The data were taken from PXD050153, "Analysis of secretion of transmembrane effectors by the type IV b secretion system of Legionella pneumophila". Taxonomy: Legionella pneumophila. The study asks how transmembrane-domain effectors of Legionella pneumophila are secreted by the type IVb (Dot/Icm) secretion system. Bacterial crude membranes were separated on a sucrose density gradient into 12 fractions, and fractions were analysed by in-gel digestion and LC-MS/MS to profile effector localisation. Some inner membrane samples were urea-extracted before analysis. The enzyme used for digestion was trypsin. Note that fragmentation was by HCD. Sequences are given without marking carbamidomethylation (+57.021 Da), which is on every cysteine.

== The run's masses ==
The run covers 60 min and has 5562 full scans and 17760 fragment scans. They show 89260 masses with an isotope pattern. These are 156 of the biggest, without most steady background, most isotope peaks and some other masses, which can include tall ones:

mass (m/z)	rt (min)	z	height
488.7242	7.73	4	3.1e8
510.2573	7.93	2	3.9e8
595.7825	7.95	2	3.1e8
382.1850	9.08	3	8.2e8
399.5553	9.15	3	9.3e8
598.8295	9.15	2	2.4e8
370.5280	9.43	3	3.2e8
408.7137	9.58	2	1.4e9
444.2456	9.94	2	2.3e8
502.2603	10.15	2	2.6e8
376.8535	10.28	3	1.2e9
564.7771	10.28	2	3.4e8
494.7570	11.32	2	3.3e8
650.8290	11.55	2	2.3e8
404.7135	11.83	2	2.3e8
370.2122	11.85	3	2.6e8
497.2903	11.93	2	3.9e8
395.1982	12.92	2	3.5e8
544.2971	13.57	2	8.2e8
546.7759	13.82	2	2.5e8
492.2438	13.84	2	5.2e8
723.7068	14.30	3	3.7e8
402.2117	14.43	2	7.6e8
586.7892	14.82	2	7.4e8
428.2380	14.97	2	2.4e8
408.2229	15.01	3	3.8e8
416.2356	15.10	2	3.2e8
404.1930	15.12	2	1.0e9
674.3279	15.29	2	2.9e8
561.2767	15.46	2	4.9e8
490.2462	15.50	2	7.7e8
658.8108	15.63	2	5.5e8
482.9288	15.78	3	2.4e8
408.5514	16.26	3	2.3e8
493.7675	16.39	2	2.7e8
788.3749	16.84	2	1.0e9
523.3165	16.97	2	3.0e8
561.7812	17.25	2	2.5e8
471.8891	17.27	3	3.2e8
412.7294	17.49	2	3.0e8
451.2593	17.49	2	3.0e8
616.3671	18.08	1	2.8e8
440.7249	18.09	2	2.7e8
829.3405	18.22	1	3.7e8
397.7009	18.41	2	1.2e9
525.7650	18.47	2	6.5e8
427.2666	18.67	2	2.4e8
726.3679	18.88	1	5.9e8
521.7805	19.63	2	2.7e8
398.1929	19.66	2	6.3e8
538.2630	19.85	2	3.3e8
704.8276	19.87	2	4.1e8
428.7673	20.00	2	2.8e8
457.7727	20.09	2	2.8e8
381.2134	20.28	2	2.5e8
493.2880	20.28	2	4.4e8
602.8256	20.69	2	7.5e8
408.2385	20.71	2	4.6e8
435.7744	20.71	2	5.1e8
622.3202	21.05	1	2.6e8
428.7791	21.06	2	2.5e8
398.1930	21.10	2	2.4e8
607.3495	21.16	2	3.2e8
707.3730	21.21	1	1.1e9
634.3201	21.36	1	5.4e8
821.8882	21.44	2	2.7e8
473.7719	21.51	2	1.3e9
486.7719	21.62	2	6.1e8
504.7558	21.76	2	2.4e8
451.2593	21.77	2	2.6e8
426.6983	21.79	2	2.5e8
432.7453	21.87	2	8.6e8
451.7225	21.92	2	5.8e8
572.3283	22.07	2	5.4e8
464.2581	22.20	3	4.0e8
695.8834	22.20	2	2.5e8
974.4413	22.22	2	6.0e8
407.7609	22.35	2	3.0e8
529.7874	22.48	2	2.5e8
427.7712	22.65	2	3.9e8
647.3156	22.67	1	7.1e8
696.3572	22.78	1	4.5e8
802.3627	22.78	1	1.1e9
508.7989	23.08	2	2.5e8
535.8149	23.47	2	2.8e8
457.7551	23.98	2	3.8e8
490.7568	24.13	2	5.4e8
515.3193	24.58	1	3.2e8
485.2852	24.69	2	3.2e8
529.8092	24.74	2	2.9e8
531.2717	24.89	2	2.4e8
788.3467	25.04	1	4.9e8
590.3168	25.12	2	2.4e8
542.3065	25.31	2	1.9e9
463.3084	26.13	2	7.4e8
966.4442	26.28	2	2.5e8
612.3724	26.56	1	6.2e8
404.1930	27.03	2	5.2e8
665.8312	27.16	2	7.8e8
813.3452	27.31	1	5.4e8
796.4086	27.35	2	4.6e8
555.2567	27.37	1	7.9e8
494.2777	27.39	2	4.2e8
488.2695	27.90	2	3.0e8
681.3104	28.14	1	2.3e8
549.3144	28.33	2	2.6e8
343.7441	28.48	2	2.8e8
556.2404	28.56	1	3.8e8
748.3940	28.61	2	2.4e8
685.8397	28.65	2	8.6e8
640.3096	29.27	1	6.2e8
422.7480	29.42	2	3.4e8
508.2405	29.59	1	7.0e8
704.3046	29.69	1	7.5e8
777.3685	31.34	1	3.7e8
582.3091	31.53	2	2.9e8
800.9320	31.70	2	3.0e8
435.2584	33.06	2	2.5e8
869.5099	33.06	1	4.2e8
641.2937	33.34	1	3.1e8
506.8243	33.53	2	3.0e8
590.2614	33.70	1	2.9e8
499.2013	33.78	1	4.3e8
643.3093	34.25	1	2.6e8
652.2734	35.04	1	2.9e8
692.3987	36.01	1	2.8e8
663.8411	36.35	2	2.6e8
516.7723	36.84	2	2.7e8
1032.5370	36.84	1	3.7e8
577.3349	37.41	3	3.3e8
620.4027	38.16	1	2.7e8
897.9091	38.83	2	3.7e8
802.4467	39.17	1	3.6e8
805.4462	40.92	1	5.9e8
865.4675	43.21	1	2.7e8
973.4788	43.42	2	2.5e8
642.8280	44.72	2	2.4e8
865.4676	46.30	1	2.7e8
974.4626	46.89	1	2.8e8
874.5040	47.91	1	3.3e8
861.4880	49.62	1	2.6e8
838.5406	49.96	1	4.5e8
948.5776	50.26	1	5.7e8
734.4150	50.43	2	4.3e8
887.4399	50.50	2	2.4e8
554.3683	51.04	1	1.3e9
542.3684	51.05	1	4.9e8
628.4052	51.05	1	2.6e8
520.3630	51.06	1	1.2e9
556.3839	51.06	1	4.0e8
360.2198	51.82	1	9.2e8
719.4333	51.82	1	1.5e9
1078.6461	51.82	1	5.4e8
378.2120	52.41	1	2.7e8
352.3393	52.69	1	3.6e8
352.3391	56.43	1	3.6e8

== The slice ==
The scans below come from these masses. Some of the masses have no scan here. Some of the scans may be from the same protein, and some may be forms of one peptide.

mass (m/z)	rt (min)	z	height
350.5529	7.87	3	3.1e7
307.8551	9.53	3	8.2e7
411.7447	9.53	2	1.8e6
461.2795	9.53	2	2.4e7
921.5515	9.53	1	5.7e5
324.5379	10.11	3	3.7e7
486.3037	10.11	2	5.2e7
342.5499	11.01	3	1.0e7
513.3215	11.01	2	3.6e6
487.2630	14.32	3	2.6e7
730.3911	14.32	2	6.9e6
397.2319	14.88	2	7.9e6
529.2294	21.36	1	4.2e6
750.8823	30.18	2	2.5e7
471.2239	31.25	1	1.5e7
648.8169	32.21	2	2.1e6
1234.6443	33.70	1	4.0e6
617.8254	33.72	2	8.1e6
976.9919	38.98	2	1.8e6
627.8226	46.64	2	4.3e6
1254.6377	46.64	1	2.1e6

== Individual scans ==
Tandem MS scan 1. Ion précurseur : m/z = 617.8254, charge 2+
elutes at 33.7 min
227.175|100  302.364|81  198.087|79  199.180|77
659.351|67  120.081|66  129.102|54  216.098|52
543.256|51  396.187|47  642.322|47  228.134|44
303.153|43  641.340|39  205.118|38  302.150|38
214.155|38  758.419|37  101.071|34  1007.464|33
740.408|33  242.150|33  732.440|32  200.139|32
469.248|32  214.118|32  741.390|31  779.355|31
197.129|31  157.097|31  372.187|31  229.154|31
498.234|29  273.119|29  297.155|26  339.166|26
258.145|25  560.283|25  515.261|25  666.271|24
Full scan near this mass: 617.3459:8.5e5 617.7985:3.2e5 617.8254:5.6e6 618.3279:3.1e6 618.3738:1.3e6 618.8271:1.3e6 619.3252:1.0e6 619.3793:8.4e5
Ranked matches:
1. QLNGFVVNTGVS	90%
Source protein: SPOR domain-containing protein (JBJ86_01950, A0AAN5PH53)
Assigned peaks: 101.071 is a(1), 120.081 is immonium F, 205.118 is y(2), 214.155 is a(2), 242.150 is b(2), 258.145 is int TGV, 273.119 is int NTG, 339.166 is b(3)-17, 372.187 is int VNTG, 396.187 is b(4)-17, 543.256 is b(5)-17, 560.283 is b(5), 641.340 is b(6)-18, 642.322 is b(6)-17, 659.351 is b(6), 740.408 is b(7)-18, 741.390 is b(7)-17, 758.419 is b(7)

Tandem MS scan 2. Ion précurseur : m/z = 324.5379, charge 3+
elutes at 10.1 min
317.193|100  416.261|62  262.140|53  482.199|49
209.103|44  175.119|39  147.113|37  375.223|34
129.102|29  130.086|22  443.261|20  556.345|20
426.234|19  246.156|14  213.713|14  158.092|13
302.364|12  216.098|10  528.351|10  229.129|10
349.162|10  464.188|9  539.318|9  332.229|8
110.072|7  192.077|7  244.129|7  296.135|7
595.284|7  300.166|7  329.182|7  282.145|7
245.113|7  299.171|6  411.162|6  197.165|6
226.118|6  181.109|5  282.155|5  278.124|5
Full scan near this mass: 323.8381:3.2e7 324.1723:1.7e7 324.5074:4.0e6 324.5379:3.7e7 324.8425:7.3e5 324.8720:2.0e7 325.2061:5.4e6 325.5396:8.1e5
Ranked matches:
1. KVSQIVAAR	99%
Source protein: SPOR domain-containing protein (JBJ86_01950, A0AAN5PH53)
Assigned peaks: 158.092 is y(1)-17, 175.119 is y(1), 216.098 is int SQ, 229.129 is y(2)-17, 246.156 is y(2), 300.166 is y(3)-17, 317.193 is y(3), 329.182 is int SQI, 416.261 is y(4), 426.234 is b(4)-17, 443.261 is b(4), 528.351 is a(5), 539.318 is b(5)-17, 556.345 is b(5)
Another precursor seems to contribute: AHSADIIDK/3 at m/z 323.84, with 147.113 is y(1), 209.103 is b(2), 262.140 is y(2), 296.135 is b(3), 375.223 is y(3), 482.199 is b(5), 595.284 is b(6)

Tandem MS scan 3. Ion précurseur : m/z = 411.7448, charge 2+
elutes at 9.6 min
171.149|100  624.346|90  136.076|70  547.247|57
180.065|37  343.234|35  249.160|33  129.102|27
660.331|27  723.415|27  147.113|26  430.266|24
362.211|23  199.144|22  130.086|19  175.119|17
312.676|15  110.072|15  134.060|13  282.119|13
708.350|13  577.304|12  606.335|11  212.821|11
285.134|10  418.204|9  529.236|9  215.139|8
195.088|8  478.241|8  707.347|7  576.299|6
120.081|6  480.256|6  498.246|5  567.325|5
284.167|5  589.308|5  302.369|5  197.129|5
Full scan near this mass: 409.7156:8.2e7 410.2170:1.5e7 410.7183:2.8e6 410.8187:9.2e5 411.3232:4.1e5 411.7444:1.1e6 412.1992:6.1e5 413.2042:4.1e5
Ranked matches:
1. VVGHSPVK	99%
Source protein: SPOR domain-containing protein (JBJ86_01950, A0AAN5PH53)
Assigned peaks: 110.072 is immonium H, 129.102 is y(1)-18, 130.086 is y(1)-17, 147.113 is y(1), 171.149 is a(2), 195.088 is int GH, 197.129 is int PV, 199.144 is b(2), 282.119 is int GHS, 284.167 is y(5)^2, 312.676 is y(6)^2, 343.234 is y(3), 362.211 is y(7)^2, 430.266 is y(4), 480.256 is b(5), 567.325 is y(5), 577.304 is b(6), 606.335 is y(6)-18, 624.346 is y(6), 723.415 is y(7)

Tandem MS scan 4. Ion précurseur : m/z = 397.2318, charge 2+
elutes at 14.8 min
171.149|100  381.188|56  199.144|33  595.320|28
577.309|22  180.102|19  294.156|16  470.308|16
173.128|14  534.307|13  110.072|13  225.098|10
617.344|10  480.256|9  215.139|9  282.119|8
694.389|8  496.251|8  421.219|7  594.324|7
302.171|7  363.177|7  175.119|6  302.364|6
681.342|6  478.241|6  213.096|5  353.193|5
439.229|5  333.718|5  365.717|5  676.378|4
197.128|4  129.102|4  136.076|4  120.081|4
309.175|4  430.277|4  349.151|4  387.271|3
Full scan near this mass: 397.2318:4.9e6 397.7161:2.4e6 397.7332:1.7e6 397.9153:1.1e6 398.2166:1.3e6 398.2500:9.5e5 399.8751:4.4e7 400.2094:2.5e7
Ranked matches:
1. VVVGHSPV	99%
Source protein: SPOR domain-containing protein (JBJ86_01950, A0AAN5PH53)
Assigned peaks: 110.072 is immonium H, 171.149 is a(2), 197.128 is y(2)-18, 199.144 is b(2), 215.139 is y(2), 225.098 is int HS, 282.119 is int GHS, 294.156 is int VGH, 302.171 is y(3), 381.188 is int VGHS, 421.219 is y(4)-18, 439.229 is y(4), 478.241 is y(5)-18, 496.251 is y(5), 577.309 is y(6)-18, 595.320 is y(6), 676.378 is b(7), 694.389 is y(7)

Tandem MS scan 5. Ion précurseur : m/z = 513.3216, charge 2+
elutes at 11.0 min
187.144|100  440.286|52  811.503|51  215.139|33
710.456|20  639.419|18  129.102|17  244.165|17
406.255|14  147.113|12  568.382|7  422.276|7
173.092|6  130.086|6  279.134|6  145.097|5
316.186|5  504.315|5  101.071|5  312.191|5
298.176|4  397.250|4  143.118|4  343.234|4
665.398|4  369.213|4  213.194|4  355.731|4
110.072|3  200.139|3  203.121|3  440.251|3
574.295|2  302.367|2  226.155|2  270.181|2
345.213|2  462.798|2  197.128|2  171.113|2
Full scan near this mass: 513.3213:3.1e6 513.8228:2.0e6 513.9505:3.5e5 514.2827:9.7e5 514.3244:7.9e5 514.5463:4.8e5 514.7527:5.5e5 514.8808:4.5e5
Ranked matches:
1. TLTAAKPPVK	98%
Source protein: SPOR domain-containing protein (JBJ86_01950, A0AAN5PH53)
Assigned peaks: 129.102 is y(1)-18, 130.086 is y(1)-17, 145.097 is int TA-28, 147.113 is y(1), 173.092 is int TA, 187.144 is a(2), 197.128 is b(2)-18, 200.139 is int AK, 215.139 is b(2), 226.155 is int KP, 298.176 is b(3)-18, 316.186 is b(3), 343.234 is y(3), 355.731 is y(7)^2, 369.213 is b(4)-18, 397.250 is y(8)-18^2, 406.255 is y(8)^2, 422.276 is y(4)-18, 440.251 is b(5)-18, 440.286 is y(4), 462.798 is y(9)^2, 504.315 is precursor-18^2, 568.382 is y(5), 639.419 is y(6), 665.398 is b(7)-18, 710.456 is y(7), 811.503 is y(8)

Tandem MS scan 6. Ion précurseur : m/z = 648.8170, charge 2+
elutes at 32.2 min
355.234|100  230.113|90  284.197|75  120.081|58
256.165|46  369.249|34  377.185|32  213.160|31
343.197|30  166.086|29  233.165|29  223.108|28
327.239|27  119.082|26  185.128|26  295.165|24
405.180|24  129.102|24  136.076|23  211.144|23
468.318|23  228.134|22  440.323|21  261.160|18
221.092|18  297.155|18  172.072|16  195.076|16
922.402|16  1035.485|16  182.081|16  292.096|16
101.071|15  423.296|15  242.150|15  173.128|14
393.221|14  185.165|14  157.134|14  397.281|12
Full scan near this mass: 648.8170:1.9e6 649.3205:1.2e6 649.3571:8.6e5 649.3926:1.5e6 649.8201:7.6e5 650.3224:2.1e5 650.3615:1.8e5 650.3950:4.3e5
Ranked matches:
1. TQLASAM[+15.9949]QLNGF	55%
Source protein: SPOR domain-containing protein (JBJ86_01950, A0AAN5PH53), if the peptide is right
Assigned peaks: 101.071 is immonium Q, 120.081 is immonium F, 166.086 is y(1), 223.108 is y(2), 230.113 is b(2), 343.197 is b(3)

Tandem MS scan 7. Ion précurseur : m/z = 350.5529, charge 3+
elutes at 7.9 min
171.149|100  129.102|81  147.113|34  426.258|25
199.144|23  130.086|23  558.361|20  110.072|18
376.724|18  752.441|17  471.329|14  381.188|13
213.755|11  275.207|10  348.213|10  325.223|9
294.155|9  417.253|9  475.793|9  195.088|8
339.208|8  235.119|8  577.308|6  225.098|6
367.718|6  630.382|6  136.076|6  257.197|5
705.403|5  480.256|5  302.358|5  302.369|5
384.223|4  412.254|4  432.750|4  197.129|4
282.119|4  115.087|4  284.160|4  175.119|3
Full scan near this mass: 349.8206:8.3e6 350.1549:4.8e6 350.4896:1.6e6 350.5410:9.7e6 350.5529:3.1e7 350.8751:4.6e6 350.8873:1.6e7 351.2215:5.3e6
Compared with scan 3, this peptide measures about 227.16 Da heavier. Shared peaks include scan 3's b(2) and y(1). Shifted by that mass, divided by the ion's charge: that scan's y(6)^2 to 426.258 (y(8)^2 here), y(7)^2 to 475.793 (y(9)^2 here).
Ranked matches:
1. VVVGHSPVKK	99%
Source protein: SPOR domain-containing protein (JBJ86_01950, A0AAN5PH53)
Assigned peaks: 110.072 is immonium H, 129.102 is y(1)-18, 130.086 is y(1)-17, 147.113 is y(1), 171.149 is a(2), 195.088 is int GH, 197.129 is int PV, 199.144 is b(2), 225.098 is int HS, 257.197 is y(2)-18, 275.207 is y(2), 282.119 is int GHS, 284.160 is int SPV, 294.155 is int VGH, 325.223 is int PVK, 339.208 is y(6)-18^2, 348.213 is y(6)^2, 367.718 is y(7)-18^2, 376.724 is y(7)^2, 381.188 is int VGHS, 412.254 is int SPVK, 417.253 is y(8)-18^2, 426.258 is y(8)^2, 471.329 is y(4), 475.793 is y(9)^2, 558.361 is y(5), 752.441 is y(7)

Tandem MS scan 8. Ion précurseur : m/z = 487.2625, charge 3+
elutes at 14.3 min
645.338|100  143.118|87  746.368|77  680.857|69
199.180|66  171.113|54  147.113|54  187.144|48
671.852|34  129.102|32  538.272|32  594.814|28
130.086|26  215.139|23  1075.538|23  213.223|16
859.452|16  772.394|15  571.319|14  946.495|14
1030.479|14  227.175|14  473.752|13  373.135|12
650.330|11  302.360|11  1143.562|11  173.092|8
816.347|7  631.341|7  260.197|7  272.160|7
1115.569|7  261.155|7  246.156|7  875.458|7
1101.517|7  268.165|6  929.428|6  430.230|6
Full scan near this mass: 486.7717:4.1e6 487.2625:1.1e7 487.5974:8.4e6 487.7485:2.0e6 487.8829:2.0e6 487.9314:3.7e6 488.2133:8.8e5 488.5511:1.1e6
Ranked matches:
1. VATLEAERENSIK	99%
Source protein: SPOR domain-containing protein (JBJ86_01950, A0AAN5PH53)
Assigned peaks: 129.102 is y(1)-18, 130.086 is y(1)-17, 143.118 is a(2), 147.113 is y(1), 171.113 is b(2), 173.092 is int AT, 187.144 is int TL-28, 215.139 is int TL, 260.197 is y(2), 272.160 is b(3), 473.752 is y(8)^2, 538.272 is y(9)^2, 594.814 is y(10)^2, 645.338 is y(11)^2, 671.852 is y(12)-18^2, 680.857 is y(12)^2, 875.458 is y(7), 946.495 is y(8), 1075.538 is y(9)

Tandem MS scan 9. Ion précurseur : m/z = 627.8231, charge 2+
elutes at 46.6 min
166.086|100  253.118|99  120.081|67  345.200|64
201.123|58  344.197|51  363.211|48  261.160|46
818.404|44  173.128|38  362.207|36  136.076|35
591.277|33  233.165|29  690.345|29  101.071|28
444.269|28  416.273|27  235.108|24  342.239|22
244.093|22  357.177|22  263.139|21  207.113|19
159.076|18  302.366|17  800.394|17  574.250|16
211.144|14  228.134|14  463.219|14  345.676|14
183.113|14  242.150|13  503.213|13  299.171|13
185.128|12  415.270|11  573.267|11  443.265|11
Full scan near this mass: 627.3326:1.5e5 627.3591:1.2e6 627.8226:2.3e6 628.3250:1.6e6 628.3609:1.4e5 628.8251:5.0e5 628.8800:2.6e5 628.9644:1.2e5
Ranked matches:
1. QDIYAVQLASF	99%
Source protein: SPOR domain-containing protein (JBJ86_01950, A0AAN5PH53)
Assigned peaks: 101.071 is a(1), 120.081 is immonium F, 136.076 is immonium Y, 159.076 is int AS, 166.086 is y(1), 185.128 is int LA, 228.134 is int VQ, 235.108 is y(2)-18, 242.150 is int QL, 244.093 is b(2), 253.118 is y(2), 299.171 is int AVQ, 357.177 is b(3), 463.219 is int DIYA, 503.213 is b(4)-17, 573.267 is b(5)-18, 574.250 is b(5)-17, 591.277 is b(5), 690.345 is b(6), 800.394 is b(7)-18, 818.404 is b(7)

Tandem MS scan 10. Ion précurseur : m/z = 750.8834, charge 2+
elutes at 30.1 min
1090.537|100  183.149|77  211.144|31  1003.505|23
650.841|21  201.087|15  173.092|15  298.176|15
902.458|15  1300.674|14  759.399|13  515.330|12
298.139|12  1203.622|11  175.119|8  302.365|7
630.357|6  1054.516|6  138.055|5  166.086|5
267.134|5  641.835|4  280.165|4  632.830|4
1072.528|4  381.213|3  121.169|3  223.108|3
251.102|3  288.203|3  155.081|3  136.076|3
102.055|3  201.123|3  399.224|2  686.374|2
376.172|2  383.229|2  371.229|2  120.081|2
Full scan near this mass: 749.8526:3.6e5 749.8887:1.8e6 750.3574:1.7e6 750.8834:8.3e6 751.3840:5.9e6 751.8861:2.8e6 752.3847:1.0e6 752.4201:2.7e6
Ranked matches:
1. AEPISTE[+14.0157]EDNLIR	90%
Source protein: SPOR domain-containing protein (JBJ86_01950, A0AAN5PH53)
Assigned peaks: 102.055 is immonium E, 173.092 is a(2), 175.119 is y(1), 183.149 is int PI-28, 201.087 is b(2), 201.123 is int IS, 211.144 is int PI, 280.165 is int PIS-18, 288.203 is y(2), 298.139 is b(3), 298.176 is int PIS, 399.224 is int PIST, 515.330 is y(4), 630.357 is y(5), 641.835 is y(11)-18^2, 650.841 is y(11)^2, 759.399 is y(6), 902.458 is y(7), 1003.505 is y(8), 1072.528 is y(9)-18, 1090.537 is y(9), 1203.622 is y(10), 1300.674 is y(11)

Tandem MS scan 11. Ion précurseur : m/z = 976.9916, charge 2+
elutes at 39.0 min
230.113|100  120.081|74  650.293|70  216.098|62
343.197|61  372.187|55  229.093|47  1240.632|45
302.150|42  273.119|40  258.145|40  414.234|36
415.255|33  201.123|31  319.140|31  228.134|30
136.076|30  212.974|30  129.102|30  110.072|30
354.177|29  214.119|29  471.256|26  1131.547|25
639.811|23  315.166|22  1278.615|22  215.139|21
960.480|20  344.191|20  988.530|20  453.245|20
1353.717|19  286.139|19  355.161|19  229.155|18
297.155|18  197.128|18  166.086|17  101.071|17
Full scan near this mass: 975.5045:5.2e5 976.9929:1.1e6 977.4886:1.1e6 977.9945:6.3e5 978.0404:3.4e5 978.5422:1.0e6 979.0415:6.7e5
Ranked matches:
1. TQLASAM[+15.9949]QLNGFVVNTGVS	85%
Source protein: SPOR domain-containing protein (JBJ86_01950, A0AAN5PH53)
Assigned peaks: 101.071 is immonium Q, 120.081 is immonium F, 230.113 is b(2), 258.145 is int TGV, 273.119 is int NTG, 297.155 is int VNT-18, 315.166 is int VNT, 319.140 is int NGF, 343.197 is b(3), 372.187 is int VNTG, 414.234 is b(4), 960.480 is b(9), 1131.547 is b(11), 1278.615 is b(12)

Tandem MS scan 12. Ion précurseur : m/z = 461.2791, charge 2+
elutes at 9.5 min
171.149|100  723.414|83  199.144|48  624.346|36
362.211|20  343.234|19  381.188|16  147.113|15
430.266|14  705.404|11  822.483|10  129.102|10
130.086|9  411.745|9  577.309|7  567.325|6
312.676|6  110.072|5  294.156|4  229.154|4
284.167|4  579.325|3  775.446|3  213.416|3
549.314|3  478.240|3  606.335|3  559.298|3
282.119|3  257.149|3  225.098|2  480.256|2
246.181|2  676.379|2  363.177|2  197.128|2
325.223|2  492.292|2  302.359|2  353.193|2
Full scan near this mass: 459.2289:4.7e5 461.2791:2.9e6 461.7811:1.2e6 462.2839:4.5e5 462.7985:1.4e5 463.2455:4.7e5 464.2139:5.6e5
Compared with scan 3, this peptide measures about 99.07 Da heavier. The two peak together, so the shorter may have broken off the longer in the ion source. Shared peaks include scan 3's y(3), y(4), y(5), y(5)^2, y(6), y(6)^2, y(7) and y(7)^2. Shifted by that mass: scan 3's b(5) to 579.325 (b(6) here), b(6) to 676.379 (b(7) here).
Ranked matches:
1. VVVGHSPVK	99%
Source protein: SPOR domain-containing protein (JBJ86_01950, A0AAN5PH53)
Assigned peaks: 110.072 is immonium H, 129.102 is y(1)-18, 130.086 is y(1)-17, 147.113 is y(1), 171.149 is a(2), 197.128 is int PV, 199.144 is b(2), 225.098 is int HS, 229.154 is y(2)-17, 246.181 is y(2), 282.119 is int GHS, 284.167 is y(5)^2, 294.156 is int VGH, 312.676 is y(6)^2, 325.223 is y(3)-18, 343.234 is y(3), 362.211 is y(7)^2, 381.188 is int VGHS, 411.745 is y(8)^2, 430.266 is y(4), 492.292 is b(5), 549.314 is y(5)-18, 567.325 is y(5), 579.325 is b(6), 606.335 is y(6)-18, 624.346 is y(6), 676.379 is b(7), 705.404 is y(7)-18, 723.414 is y(7), 775.446 is b(8), 822.483 is y(8)

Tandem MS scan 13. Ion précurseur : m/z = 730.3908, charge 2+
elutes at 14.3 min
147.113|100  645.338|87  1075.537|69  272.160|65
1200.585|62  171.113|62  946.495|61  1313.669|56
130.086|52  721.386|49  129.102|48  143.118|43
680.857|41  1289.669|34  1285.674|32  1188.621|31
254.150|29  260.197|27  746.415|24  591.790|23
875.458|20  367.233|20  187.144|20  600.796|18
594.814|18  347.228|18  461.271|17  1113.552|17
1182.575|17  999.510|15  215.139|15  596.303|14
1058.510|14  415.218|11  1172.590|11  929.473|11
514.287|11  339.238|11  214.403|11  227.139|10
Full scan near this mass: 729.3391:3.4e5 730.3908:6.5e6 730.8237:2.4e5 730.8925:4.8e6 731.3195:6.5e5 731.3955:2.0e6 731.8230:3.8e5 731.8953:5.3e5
Same neutral mass as scan 8, at another charge and at about the same time. Recurring here: that scan's y(1), y(2), y(7), y(8), y(9), y(10)^2, y(11)^2 and y(12)^2.
Ranked matches:
1. VATLEAERENSIK	99%
Source protein: SPOR domain-containing protein (JBJ86_01950, A0AAN5PH53)
Assigned peaks: 129.102 is y(1)-18, 130.086 is y(1)-17, 143.118 is a(2), 147.113 is y(1), 171.113 is b(2), 187.144 is int TL-28, 215.139 is int TL, 254.150 is b(3)-18, 260.197 is y(2), 272.160 is b(3), 347.228 is y(3), 367.233 is b(4)-18, 415.218 is int ATLE, 461.271 is y(4), 514.287 is b(5), 591.790 is b(11)-18^2, 594.814 is y(10)^2, 600.796 is b(11)^2, 645.338 is y(11)^2, 680.857 is y(12)^2, 721.386 is precursor-18^2, 746.415 is y(6), 875.458 is y(7), 929.473 is y(8)-17, 946.495 is y(8), 999.510 is b(9), 1058.510 is y(9)-17, 1075.537 is y(9), 1113.552 is b(10), 1172.590 is a(11), 1182.575 is b(11)-18, 1188.621 is y(10), 1200.585 is b(11), 1285.674 is a(12), 1289.669 is y(11), 1313.669 is b(12)

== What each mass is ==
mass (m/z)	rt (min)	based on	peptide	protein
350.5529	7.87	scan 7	VVVGHSPVKK	SPOR domain-containing protein (A0AAN5PH53)
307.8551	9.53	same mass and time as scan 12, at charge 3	VVVGHSPVK	SPOR domain-containing protein (A0AAN5PH53)
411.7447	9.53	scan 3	VVGHSPVK	SPOR domain-containing protein (A0AAN5PH53)
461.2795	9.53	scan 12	VVVGHSPVK	SPOR domain-containing protein (A0AAN5PH53)
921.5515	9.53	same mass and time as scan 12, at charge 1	VVVGHSPVK	SPOR domain-containing protein (A0AAN5PH53)
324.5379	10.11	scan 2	KVSQIVAAR	SPOR domain-containing protein (A0AAN5PH53)
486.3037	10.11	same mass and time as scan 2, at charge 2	KVSQIVAAR	SPOR domain-containing protein (A0AAN5PH53)
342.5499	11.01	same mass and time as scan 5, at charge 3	TLTAAKPPVK	SPOR domain-containing protein (A0AAN5PH53)
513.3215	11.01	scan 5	TLTAAKPPVK	SPOR domain-containing protein (A0AAN5PH53)
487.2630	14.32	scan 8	VATLEAERENSIK	SPOR domain-containing protein (A0AAN5PH53)
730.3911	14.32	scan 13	VATLEAERENSIK	SPOR domain-containing protein (A0AAN5PH53)
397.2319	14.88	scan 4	VVVGHSPV	SPOR domain-containing protein (A0AAN5PH53)
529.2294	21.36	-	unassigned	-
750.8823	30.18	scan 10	AEPISTE[+14.0157]EDNLIR	SPOR domain-containing protein (A0AAN5PH53)
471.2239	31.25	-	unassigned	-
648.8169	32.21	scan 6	TQLASAM[+15.9949]QLNGF (uncertain)	SPOR domain-containing protein (A0AAN5PH53), if the peptide is right
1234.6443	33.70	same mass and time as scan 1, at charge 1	QLNGFVVNTGVS	SPOR domain-containing protein (A0AAN5PH53)
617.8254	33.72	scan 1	QLNGFVVNTGVS	SPOR domain-containing protein (A0AAN5PH53)
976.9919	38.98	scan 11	TQLASAM[+15.9949]QLNGFVVNTGVS	SPOR domain-containing protein (A0AAN5PH53)
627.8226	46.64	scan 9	QDIYAVQLASF	SPOR domain-containing protein (A0AAN5PH53)
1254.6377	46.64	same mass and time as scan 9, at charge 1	QDIYAVQLASF	SPOR domain-containing protein (A0AAN5PH53)

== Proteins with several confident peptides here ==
- Scans 1, 2, 3, 4, 5, 7, 8, 9, 10, 11, 12 and 13: 11 peptides of SPOR domain-containing protein (JBJ86_01950, A0AAN5PH53). These scans cover residues 91-103, 107-119, 140-149, 163-171, 177-187, 222-231 and 238-256 of its 256 residues. Scan 6 may belong here too.